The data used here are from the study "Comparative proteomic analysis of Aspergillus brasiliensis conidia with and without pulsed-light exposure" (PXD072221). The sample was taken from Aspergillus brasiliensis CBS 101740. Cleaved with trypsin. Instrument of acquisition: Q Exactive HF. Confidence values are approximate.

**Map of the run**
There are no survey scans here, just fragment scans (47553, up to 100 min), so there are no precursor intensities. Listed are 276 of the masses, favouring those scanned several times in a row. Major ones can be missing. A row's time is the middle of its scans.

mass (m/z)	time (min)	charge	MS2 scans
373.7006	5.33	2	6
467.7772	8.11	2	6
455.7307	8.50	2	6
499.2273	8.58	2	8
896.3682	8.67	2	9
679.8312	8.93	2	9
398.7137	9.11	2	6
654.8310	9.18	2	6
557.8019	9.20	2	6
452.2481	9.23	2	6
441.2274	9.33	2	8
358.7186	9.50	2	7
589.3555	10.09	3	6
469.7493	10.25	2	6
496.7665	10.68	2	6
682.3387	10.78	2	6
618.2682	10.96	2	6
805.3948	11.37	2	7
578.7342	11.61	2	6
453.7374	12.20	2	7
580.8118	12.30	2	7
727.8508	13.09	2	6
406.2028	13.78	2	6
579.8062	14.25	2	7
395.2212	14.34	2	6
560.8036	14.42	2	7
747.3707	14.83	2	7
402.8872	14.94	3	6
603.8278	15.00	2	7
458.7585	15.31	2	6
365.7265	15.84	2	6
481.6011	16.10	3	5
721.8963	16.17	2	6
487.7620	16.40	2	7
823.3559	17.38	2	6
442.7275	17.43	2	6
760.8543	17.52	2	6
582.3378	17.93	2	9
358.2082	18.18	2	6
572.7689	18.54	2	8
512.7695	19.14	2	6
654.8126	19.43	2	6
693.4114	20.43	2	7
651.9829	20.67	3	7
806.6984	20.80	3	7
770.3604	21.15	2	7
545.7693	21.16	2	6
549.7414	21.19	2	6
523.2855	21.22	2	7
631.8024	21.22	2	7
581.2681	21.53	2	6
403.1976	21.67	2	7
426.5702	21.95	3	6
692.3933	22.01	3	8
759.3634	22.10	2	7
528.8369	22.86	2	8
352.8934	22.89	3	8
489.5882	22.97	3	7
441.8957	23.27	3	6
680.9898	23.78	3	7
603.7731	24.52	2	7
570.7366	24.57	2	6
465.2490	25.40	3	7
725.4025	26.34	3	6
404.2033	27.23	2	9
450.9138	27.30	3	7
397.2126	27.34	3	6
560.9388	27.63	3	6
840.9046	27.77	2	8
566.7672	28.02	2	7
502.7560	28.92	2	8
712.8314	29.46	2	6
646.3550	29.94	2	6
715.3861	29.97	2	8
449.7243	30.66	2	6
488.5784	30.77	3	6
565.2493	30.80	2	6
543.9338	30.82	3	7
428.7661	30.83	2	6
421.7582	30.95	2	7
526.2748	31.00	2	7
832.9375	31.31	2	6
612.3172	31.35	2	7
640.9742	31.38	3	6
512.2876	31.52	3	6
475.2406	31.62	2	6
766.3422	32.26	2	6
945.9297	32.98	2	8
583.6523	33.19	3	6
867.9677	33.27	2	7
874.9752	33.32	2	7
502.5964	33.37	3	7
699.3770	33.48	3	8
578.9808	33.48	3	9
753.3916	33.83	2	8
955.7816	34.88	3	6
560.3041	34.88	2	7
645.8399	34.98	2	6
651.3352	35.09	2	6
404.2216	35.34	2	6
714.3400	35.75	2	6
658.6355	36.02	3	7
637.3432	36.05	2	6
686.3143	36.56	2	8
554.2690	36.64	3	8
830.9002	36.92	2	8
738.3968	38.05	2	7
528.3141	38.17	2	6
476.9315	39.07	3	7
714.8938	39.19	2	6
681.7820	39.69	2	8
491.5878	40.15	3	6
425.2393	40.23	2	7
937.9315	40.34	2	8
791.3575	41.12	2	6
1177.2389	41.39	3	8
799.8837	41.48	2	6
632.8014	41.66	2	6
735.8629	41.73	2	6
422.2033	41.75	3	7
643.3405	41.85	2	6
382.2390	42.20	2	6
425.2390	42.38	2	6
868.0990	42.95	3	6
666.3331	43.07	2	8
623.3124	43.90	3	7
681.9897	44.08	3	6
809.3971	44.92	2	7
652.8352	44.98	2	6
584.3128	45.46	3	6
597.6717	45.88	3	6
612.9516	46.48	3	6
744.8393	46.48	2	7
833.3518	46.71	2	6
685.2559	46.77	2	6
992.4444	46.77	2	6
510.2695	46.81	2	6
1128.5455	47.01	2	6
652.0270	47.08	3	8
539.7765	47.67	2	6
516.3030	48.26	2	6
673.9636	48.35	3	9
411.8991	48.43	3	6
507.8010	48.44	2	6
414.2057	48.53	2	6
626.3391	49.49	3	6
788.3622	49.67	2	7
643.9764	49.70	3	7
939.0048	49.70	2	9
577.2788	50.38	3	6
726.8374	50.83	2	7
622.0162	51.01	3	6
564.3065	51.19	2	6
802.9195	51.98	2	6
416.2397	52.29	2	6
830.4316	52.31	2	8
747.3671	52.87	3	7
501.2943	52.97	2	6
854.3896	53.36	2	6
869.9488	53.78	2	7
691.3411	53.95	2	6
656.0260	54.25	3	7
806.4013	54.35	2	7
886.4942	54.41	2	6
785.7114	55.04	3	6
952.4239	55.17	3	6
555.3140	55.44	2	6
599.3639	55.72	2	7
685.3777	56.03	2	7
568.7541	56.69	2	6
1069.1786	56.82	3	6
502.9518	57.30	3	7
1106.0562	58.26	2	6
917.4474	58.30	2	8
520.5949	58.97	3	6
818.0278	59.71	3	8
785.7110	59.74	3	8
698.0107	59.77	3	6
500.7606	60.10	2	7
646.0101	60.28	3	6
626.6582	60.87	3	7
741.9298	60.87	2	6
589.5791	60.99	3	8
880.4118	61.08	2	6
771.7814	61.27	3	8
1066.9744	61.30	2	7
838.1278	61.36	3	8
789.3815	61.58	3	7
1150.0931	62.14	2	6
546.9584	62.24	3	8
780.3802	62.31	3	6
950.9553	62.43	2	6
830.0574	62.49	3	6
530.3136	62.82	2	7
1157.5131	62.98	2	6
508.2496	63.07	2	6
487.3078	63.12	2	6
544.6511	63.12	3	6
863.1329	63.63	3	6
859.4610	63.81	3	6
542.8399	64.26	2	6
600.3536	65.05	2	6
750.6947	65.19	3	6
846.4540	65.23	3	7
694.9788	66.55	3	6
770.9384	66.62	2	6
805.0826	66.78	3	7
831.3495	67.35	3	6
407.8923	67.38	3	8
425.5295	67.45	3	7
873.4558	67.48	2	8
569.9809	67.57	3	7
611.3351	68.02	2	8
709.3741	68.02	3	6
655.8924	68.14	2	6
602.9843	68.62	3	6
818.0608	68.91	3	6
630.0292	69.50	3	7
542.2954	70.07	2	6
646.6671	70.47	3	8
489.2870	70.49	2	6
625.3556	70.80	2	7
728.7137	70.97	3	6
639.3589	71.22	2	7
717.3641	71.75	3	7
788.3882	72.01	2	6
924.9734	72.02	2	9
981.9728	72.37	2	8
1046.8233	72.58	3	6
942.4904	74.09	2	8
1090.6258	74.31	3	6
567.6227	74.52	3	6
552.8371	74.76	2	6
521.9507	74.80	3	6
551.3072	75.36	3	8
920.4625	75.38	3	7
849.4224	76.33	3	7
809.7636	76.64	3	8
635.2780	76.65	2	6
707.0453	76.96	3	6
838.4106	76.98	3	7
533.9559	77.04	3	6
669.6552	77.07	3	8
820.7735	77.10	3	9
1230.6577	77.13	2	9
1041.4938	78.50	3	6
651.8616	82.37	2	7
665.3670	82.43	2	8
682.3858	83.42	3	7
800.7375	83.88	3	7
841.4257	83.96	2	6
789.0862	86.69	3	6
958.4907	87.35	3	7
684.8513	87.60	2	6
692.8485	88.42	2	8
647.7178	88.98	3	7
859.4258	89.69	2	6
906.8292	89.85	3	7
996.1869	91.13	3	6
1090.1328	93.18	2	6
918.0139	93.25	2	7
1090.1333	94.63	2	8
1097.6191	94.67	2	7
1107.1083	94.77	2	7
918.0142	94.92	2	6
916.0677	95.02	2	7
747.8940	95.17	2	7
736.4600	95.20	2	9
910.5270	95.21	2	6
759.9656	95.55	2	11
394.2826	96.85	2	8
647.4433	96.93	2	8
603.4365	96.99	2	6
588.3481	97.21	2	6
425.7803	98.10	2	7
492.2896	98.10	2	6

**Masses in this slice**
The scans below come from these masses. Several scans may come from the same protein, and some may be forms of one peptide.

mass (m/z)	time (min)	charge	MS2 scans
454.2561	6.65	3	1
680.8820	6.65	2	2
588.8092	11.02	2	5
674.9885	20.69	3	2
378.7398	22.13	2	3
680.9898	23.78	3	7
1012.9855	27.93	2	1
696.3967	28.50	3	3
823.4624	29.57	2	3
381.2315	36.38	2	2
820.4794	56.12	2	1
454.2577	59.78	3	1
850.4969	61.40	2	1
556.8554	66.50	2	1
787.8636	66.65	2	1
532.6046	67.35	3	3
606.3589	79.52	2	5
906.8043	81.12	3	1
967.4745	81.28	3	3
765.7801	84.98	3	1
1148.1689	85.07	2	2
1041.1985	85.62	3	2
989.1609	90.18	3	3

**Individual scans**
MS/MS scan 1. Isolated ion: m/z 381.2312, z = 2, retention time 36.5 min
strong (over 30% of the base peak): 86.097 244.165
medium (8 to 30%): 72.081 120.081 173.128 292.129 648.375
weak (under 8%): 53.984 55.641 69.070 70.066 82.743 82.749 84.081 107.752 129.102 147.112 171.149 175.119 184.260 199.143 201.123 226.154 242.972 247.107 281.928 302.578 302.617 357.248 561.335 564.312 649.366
Annotation: 147.112 [y1+], 244.165 [y2+], 357.248 [y3+], 561.335 [y5+], 648.375 [y6+], 201.123 [b2+], 129.102 [y1-H2O+], 226.154 [y2-H2O+], 173.128 [a2+], 292.129 [internal-SGF], 70.066 [immonium P], 84.081 [immonium K-NH3], 86.097 [immonium L/I], 120.081 [immonium F]
Leading candidate: ISGFLPK - confident

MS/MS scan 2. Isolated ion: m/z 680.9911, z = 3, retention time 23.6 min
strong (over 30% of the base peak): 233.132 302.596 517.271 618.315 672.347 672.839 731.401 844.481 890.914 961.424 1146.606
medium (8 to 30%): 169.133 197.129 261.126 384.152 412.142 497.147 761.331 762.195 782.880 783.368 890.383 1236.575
Annotation: 517.271 [y5+], 761.331 [y7+], 890.383 [y8+], 961.424 [y9+], 1236.575 [y11+], 782.880 [y14++], 890.914 [y16++], 261.126 [b2+], 197.129 [b2-CH4SO+], 233.132 [a2+]
Leading candidate: M(ox)LSEAEKFKAEDEAEAAR - probable
Looks chimeric with: QSSGSALLTGNAGAK [z=2] - 618.315 [y7+], 731.401 [y8+], 844.481 [y9+], 1146.606 [y13+]

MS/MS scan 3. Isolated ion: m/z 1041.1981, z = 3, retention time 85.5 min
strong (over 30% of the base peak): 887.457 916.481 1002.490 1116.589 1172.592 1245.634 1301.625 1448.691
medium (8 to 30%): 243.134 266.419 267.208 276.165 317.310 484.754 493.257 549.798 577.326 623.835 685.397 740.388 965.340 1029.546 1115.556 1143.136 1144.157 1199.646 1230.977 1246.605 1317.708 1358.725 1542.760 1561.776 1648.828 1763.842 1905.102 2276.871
Annotation: 276.165 [y2+], 577.326 [y5+], 740.388 [y6+], 887.457 [y7+], 1002.490 [y8+], 1115.556 [y9+], 1172.592 [y10+], 1301.625 [y11+], 1448.691 [y12+], 1561.776 [y13+], 1648.828 [y14+], 1763.842 [y15+], 916.481 [b9+], 1116.589 [b11+], 1245.634 [b12+], 1358.725 [b13+], 493.257 [b10-H2O++], 549.798 [b11-H2O++], 1542.760 [b15-H2O+], 243.134 [internal-IE]
Leading candidate: RTLSSAAQTSIEIDSLFEGIDFYTSITR - confident

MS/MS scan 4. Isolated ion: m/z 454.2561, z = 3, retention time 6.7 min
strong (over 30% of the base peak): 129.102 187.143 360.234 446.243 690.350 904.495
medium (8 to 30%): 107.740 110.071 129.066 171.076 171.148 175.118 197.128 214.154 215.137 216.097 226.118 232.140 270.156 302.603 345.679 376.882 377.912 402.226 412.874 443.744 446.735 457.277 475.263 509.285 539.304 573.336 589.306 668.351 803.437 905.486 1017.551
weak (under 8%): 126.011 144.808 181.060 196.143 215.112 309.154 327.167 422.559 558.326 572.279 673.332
Annotation: 175.118 [y1+], 232.140 [y2+], 360.234 [y3+], 475.263 [y4+], 589.306 [y5+], 690.350 [y6+], 345.679 [y6++], 803.437 [y7+], 402.226 [y7++], 904.495 [y8+], 1017.551 [y9+], 509.285 [y9++], 573.336 [y10++], 216.097 [b2+], 457.277 [b4+], 558.326 [b5+], 215.112 [y2-NH3+], 572.279 [y5-NH3+], 673.332 [y6-NH3+], 443.744 [y8-H2O++], 327.167 [b3-NH3+], 187.143 [internal-IT-CO], 197.128 [internal-IT-H2O], 215.137 [internal-IT]
Leading candidate: TNKITITNDKGR - confident

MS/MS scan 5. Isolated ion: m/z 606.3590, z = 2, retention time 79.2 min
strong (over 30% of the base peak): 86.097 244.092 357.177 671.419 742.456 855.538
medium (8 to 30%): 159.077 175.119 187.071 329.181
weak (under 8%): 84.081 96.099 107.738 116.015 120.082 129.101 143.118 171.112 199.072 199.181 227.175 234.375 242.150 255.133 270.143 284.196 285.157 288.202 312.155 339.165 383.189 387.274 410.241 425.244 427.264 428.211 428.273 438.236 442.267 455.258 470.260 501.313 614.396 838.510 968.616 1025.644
Annotation: 175.119 [y1+], 288.202 [y2+], 387.274 [y3+], 501.313 [y4+], 614.396 [y5+], 671.419 [y6+], 742.456 [y7+], 855.538 [y8+], 428.273 [y8++], 968.616 [y9+], 1025.644 [y10+], 187.071 [b2+], 244.092 [b3+], 357.177 [b4+], 470.260 [b5+], 838.510 [y8-NH3+], 339.165 [b4-H2O+], 159.077 [a2+], 329.181 [a4+], 442.267 [a5+], 143.118 [internal-GL-CO], 171.112 [internal-GL], 199.181 [internal-LI-CO], 227.175 [internal-LI], 242.150 [internal-AGL], 284.196 [internal-GLI], 285.157 [internal-GLN], 86.097 [immonium L/I]
Leading candidate: DAGLIAGLNVLR - confident

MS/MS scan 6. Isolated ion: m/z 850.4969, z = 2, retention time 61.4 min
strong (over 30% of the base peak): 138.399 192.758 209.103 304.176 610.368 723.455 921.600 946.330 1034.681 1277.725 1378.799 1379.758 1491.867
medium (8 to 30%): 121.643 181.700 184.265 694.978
Annotation: 610.368 [y6+], 723.455 [y7+], 921.600 [y9+], 1034.681 [y10+], 1378.799 [y14+], 1491.867 [y15+], 209.103 [b2+], 304.176 [b3-H2O+]
Leading candidate: HALTGADIVVIPAGIPR - probable

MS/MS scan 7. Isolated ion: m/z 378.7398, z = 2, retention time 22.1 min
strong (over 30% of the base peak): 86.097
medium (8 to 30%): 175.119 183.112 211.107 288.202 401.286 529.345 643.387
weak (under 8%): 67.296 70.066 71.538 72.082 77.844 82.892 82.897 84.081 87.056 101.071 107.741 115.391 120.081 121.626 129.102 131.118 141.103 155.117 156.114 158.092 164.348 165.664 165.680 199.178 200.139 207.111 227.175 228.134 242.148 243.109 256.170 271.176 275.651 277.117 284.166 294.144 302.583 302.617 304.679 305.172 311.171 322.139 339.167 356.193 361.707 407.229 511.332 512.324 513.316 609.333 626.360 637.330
Annotation: no ion series assigned
Leading candidate: no reliable match

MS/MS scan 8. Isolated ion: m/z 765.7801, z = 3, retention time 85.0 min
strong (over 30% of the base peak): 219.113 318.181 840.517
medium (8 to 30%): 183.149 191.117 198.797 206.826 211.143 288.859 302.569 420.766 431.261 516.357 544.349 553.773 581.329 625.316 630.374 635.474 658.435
Annotation: 630.374 [y6+], 840.517 [y8+], 420.766 [y8++], 219.113 [b2+], 318.181 [b3+], 431.261 [b4+], 544.349 [b5+], 191.117 [a2+], 516.357 [a5+], 183.149 [internal-PI-CO], 211.143 [internal-PI], 581.329 [internal-PIAAEV]
Leading candidate: AFVLIISNPVNSTVPIAAEVLK - probable

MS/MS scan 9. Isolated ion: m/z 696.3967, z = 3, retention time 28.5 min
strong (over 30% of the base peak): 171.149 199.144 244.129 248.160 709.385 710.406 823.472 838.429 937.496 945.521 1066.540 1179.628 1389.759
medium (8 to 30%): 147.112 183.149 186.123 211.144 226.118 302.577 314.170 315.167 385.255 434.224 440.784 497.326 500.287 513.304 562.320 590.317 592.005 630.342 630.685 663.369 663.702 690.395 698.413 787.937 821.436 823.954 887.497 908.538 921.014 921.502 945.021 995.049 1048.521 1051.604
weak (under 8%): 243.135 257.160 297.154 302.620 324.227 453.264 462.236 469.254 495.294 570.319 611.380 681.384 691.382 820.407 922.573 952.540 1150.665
Annotation: 147.112 [y1+], 248.160 [y2+], 434.224 [y4+], 562.320 [y5+], 709.385 [y6+], 838.429 [y7+], 937.496 [y8+], 469.254 [y8++], 1066.540 [y9+], 1179.628 [y10+], 590.317 [y10++], 1389.759 [y12+], 787.937 [y14++], 823.472 [y15++], 887.497 [y16++], 592.005 [y16+++], 945.021 [y17++], 663.369 [y18+++], 199.144 [b2+], 314.170 [b3+], 513.304 [b5+], 257.160 [b5++], 570.319 [b6+], 698.413 [b7+], 908.538 [b9+], 1150.665 [b11+], 691.382 [y6-H2O+], 820.407 [y7-H2O+], 1048.521 [y9-H2O+], 495.294 [b5-H2O+], 681.384 [b7-NH3+], 171.149 [a2+], 690.395 [precursor-H2O+++], 183.149 [internal-PI-CO], 186.123 [internal-GK], 211.144 [internal-PI], 243.135 [internal-IE], 244.129 [internal-DK], 315.167 [internal-DKA], 324.227 [internal-PII], 385.255 [internal-KAGK], 462.236 [internal-EFKG], 663.702 [y18+++ 13C], 945.521 [y17++ 13C]
Leading candidate: VVDKAGKPIIEVEFKGETK - confident

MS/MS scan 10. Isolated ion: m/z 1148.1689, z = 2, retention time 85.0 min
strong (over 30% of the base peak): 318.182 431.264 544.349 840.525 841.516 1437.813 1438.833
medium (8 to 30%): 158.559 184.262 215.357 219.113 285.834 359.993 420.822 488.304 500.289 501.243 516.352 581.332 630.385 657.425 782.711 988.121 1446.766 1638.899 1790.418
The same neutral mass as scan 8, in a different charge state and at about the same time. Recurring here: scan 8's b2+, b3+, b4+, b5+, y6+ and y8+.
Annotation: 488.304 [y4+], 630.385 [y6+], 840.525 [y8+], 1437.813 [y14+], 1638.899 [y16+], 219.113 [b2+], 318.182 [b3+], 431.264 [b4+], 544.349 [b5+], 657.425 [b6+], 516.352 [a5+], 581.332 [internal-PIAAEV]
Leading candidate: AFVLIISNPVNSTVPIAAEVLK - probable

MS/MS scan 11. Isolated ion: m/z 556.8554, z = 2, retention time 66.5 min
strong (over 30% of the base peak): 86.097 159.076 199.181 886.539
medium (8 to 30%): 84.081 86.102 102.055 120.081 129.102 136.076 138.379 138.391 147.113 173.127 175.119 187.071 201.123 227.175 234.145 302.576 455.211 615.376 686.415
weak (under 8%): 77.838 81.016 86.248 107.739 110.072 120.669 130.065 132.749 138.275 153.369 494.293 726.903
Annotation: 175.119 [y1+], 615.376 [y5+], 686.415 [y6+], 886.539 [y8+], 227.175 [b2+], 199.181 [a2+], 173.127 [internal-IS-CO], 201.123 [internal-IS], 86.097 [immonium L/I], 102.055 [immonium E]
Leading candidate: IISLALEVVR - likely

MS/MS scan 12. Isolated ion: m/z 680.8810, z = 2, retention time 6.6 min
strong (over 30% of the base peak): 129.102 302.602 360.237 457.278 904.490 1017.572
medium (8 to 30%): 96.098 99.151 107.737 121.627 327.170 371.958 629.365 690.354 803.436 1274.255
Same neutral mass as scan 4, at another charge and at about the same time. Recurring here: that scan's b4+, y3+, y6+, y7+, y8+ and y9+.
Annotation: 360.237 [y3+], 690.354 [y6+], 803.436 [y7+], 904.490 [y8+], 1017.572 [y9+], 457.278 [b4+], 327.170 [b3-NH3+]
Leading candidate: TNKITITNDKGR - probable

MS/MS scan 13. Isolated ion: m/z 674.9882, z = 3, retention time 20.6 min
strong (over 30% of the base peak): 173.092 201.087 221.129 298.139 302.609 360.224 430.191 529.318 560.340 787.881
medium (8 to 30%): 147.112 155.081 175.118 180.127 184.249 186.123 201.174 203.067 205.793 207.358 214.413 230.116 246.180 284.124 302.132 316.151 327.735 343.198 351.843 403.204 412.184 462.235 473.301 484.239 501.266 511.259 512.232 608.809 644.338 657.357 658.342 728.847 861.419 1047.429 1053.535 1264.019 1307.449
Annotation: 175.118 [y1+], 529.318 [y5+], 644.338 [y6+], 1053.535 [y10+], 608.809 [y11++], 787.881 [y14++], 861.419 [y15++], 201.087 [b2+], 302.132 [b3+], 728.847 [y13-NH3++], 284.124 [b3-H2O+], 173.092 [a2+]
Leading candidate: AETFTQEYSGHKDPSAVR - probable

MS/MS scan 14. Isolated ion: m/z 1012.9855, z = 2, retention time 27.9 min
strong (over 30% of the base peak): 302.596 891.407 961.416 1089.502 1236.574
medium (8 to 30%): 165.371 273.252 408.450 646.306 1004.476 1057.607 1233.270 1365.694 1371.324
Annotation: 646.306 [y6+], 961.416 [y9+], 1089.502 [y10+], 1236.574 [y11+], 1004.476 [precursor-NH3++]
Leading candidate: MLSEAEKFKAEDEAEAAR - possible

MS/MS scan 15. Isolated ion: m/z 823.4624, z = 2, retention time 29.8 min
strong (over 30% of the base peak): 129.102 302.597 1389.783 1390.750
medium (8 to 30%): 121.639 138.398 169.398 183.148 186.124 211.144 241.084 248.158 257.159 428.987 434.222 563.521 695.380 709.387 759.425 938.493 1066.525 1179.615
Compared with scan 9, this peptide measures about 441.26 Da lighter. Recurring here: that scan's y2+, y4+, y6+, y9+ and y10+. Moved by the same mass: scan 9's b7+ to 257.159 (b3+ here).
Annotation: 248.158 [y2+], 434.222 [y4+], 709.387 [y6+], 1066.525 [y9+], 1179.615 [y10+], 695.380 [y12++], 759.425 [y13++], 257.159 [b3+], 129.102 [y1-H2O+]
Leading candidate: AGKPIIEVEFKGETK - confident

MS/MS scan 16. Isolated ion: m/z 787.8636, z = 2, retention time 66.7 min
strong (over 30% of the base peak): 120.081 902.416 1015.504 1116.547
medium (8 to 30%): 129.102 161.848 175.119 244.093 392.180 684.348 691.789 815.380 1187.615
Annotation: 175.119 [y1+], 684.348 [y6+], 815.380 [y7+], 902.416 [y8+], 1015.504 [y9+], 1116.547 [y10+], 244.093 [b3+], 120.081 [immonium F]
Leading candidate: DGAGSATLSMAYAGFR - probable

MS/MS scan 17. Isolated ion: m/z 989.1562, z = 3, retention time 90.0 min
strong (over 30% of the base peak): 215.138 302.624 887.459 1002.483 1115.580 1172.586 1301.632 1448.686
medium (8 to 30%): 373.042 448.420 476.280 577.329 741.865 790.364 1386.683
Against scan 3, the neutral mass is about 156.13 Da lighter. The peaks in common include that scan's y5+, y7+, y8+, y10+, y11+ and y12+.
Annotation: 476.280 [y4+], 577.329 [y5+], 887.459 [y7+], 1002.483 [y8+], 1172.586 [y10+], 1301.632 [y11+], 1448.686 [y12+], 215.138 [b2+]
Leading candidate: TLSSAAQTSIEIDSLFEGIDFYTSITR - probable

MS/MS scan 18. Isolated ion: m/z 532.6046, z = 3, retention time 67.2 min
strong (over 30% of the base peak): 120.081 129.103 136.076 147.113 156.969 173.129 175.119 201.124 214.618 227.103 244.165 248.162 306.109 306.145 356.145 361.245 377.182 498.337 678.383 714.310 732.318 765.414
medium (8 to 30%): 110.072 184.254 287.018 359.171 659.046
Annotation: 147.113 [y1+], 248.162 [y2+], 361.245 [y3+], 678.383 [y6+], 765.414 [y7+], 377.182 [b3+], 732.318 [b6+], 129.103 [y1-H2O+], 359.171 [b3-H2O+], 714.310 [b6-H2O+], 227.103 [internal-PE], 306.109 [internal-SSM], 356.145 [internal-PEE], 120.081 [immonium F]
Leading candidate: QFTPEEVSSMVLTK - confident

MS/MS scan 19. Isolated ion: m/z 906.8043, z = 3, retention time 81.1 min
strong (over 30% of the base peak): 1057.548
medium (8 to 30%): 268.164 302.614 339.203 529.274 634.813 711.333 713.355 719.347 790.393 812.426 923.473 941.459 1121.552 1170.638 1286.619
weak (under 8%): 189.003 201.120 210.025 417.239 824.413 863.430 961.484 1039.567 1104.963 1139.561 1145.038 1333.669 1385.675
Annotation: 719.347 [y7+], 790.393 [y8+], 1057.548 [y11+], 529.274 [y11++], 1170.638 [y12+], 1333.669 [y13+], 713.355 [b8+], 812.426 [b9+], 941.459 [b10+], 1139.561 [b12+], 1286.619 [b13+], 1385.675 [b14+], 923.473 [b10-H2O+], 1121.552 [b12-H2O+], 201.120 [internal-IS], 268.164 [internal-LPG], 339.203 [internal-PGIA]
Leading candidate: AAQGQSGIVEPTFVYLPGIAGGEEISK - probable

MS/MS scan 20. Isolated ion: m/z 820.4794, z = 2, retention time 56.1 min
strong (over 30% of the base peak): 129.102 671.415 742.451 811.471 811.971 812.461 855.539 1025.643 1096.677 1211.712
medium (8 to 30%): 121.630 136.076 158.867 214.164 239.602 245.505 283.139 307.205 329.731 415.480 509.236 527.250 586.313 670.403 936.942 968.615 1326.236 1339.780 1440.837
Compared with scan 5, this peptide measures about 428.24 Da heavier. Shared peaks include that scan's y6+, y7+, y8+, y9+ and y10+.
Annotation: 671.415 [y6+], 742.451 [y7+], 855.539 [y8+], 968.615 [y9+], 1025.643 [y10+], 1096.677 [y11+], 1211.712 [y12+], 1339.780 [y13+], 670.403 [y13++], 1440.837 [y14+], 283.139 [b3-H2O+], 527.250 [b5-NH3+], 811.471 [precursor-H2O++], 811.971 [precursor-NH3++]
Leading candidate: QATKDAGLIAGLNVLR - confident

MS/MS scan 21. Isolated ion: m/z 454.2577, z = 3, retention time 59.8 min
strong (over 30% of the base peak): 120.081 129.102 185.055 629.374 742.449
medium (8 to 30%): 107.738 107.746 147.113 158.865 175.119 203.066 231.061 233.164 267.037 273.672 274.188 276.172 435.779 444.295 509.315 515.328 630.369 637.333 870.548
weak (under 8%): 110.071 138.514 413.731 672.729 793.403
Annotation: 175.119 [y1+], 274.188 [y2+], 444.295 [y4+], 515.328 [y5+], 629.374 [y6+], 742.449 [y7+], 870.548 [y8+], 435.779 [y8++], 509.315 [y9++], 231.061 [b2+], 203.066 [a2+], 276.172 [internal-FK], 120.081 [immonium F]
Leading candidate: DDLFKINAGIVR - confident

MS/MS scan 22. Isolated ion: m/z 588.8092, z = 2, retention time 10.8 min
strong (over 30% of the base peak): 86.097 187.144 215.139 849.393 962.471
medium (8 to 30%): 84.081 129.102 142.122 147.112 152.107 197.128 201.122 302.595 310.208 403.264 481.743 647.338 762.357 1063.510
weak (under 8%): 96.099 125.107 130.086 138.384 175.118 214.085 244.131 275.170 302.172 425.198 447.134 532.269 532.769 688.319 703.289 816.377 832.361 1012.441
Annotation: 147.112 [y1+], 275.170 [y2+], 403.264 [y3+], 647.338 [y5+], 762.357 [y6+], 849.393 [y7+], 425.198 [y7++], 962.471 [y8+], 481.743 [y8++], 1063.510 [y9+], 532.269 [y9++], 215.139 [b2+], 129.102 [y1-H2O+], 130.086 [y1-NH3+], 832.361 [y7-NH3+], 197.128 [b2-H2O+], 310.208 [b3-H2O+], 187.144 [a2+], 201.122 [internal-IS], 302.172 [internal-TIS], 447.134 [internal-SDED], 84.081 [immonium K-NH3], 86.097 [immonium L/I], 532.769 [y9++ 13C]
Leading candidate: LTISDEDKQK - confident

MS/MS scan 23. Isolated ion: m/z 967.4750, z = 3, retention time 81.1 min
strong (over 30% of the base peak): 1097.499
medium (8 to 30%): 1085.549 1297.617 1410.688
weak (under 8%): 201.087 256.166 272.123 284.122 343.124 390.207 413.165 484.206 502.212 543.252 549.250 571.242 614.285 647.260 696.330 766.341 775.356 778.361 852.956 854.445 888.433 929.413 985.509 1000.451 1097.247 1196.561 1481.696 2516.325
Annotation: 390.207 [y3+], 766.341 [y6+], 929.413 [y7+], 1000.451 [y8+], 1097.499 [y9+], 549.250 [y9++], 1196.561 [y10+], 1297.617 [y11+], 1410.688 [y12+], 502.212 [b5+], 778.361 [b7+], 284.122 [b3-H2O+], 413.165 [b4-H2O+], 484.206 [b5-H2O+], 647.260 [b6-H2O+], 201.087 [internal-AE], 272.123 [internal-AEA]
Leading candidate: ETAEAYLGGTVNNAVITVPAYFNDSQR - probable

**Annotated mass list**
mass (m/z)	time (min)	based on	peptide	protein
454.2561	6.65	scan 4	TNKITITNDKGR	Endoplasmic reticulum chaperone BIP (A0A1L9UND1)
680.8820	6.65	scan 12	TNKITITNDKGR	Endoplasmic reticulum chaperone BIP (A0A1L9UND1)
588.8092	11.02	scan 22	LTISDEDKQK	Endoplasmic reticulum chaperone BIP (A0A1L9UND1)
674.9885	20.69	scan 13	AETFTQEYSGHKDPSAVR	malate dehydrogenase (A0A1L9UC22)
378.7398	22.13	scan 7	unknown	-
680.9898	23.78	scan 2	M(ox)LSEAEKFKAEDEAEAAR	Endoplasmic reticulum chaperone BIP (A0A1L9UND1)
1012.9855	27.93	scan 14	MLSEAEKFKAEDEAEAAR (uncertain)	Endoplasmic reticulum chaperone BIP (A0A1L9UND1), if the peptide is right
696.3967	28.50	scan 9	VVDKAGKPIIEVEFKGETK	Endoplasmic reticulum chaperone BIP (A0A1L9UND1)
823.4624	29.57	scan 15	AGKPIIEVEFKGETK	Endoplasmic reticulum chaperone BIP (A0A1L9UND1)
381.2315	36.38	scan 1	ISGFLPK	malate dehydrogenase (A0A1L9UC22)
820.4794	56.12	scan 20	QATKDAGLIAGLNVLR	Endoplasmic reticulum chaperone BIP (A0A1L9UND1)
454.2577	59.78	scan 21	DDLFKINAGIVR	malate dehydrogenase (A0A1L9UC22)
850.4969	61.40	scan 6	HALTGADIVVIPAGIPR	malate dehydrogenase (A0A1L9UC22)
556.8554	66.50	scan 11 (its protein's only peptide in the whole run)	IISLALEVVR (uncertain)	Zn(2)-C6 fungal-type domain-containing protein (A0A1L9UW16), if the peptide is right (rests on one peptide)
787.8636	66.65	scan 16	DGAGSATLSMAYAGFR	malate dehydrogenase (A0A1L9UC22)
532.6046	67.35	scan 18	QFTPEEVSSMVLTK	Endoplasmic reticulum chaperone BIP (A0A1L9UND1)
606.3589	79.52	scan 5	DAGLIAGLNVLR	Endoplasmic reticulum chaperone BIP (A0A1L9UND1)
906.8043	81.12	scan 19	AAQGQSGIVEPTFVYLPGIAGGEEISK	malate dehydrogenase (A0A1L9UC22)
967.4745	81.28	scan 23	ETAEAYLGGTVNNAVITVPAYFNDSQR	Endoplasmic reticulum chaperone BIP (A0A1L9UND1)
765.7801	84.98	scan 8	AFVLIISNPVNSTVPIAAEVLK	malate dehydrogenase (A0A1L9UC22)
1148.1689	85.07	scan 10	AFVLIISNPVNSTVPIAAEVLK	malate dehydrogenase (A0A1L9UC22)
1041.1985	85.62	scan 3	RTLSSAAQTSIEIDSLFEGIDFYTSITR	Endoplasmic reticulum chaperone BIP (A0A1L9UND1)
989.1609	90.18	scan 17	TLSSAAQTSIEIDSLFEGIDFYTSITR	Endoplasmic reticulum chaperone BIP (A0A1L9UND1)

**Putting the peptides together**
- Scans 1, 6, 8, 10, 13, 16, 19 and 21: 7 peptides of malate dehydrogenase (ASPBRDRAFT_67945, A0A1L9UC22). These scans cover residues 54-60, 66-82, 89-100, 113-134, 155-172, 221-236 and 244-270 of its 330 residues.
- Scans 2, 3, 4, 5, 9, 12, 15, 17, 18, 20, 22 and 23: 11 peptides of Endoplasmic reticulum chaperone BIP (ASPBRDRAFT_54786, A0A1L9UND1). These scans cover residues 92-124, 127-169, 270-297, 496-507, 516-533 and 556-565 of its 637 residues. Scan 14 may belong here too.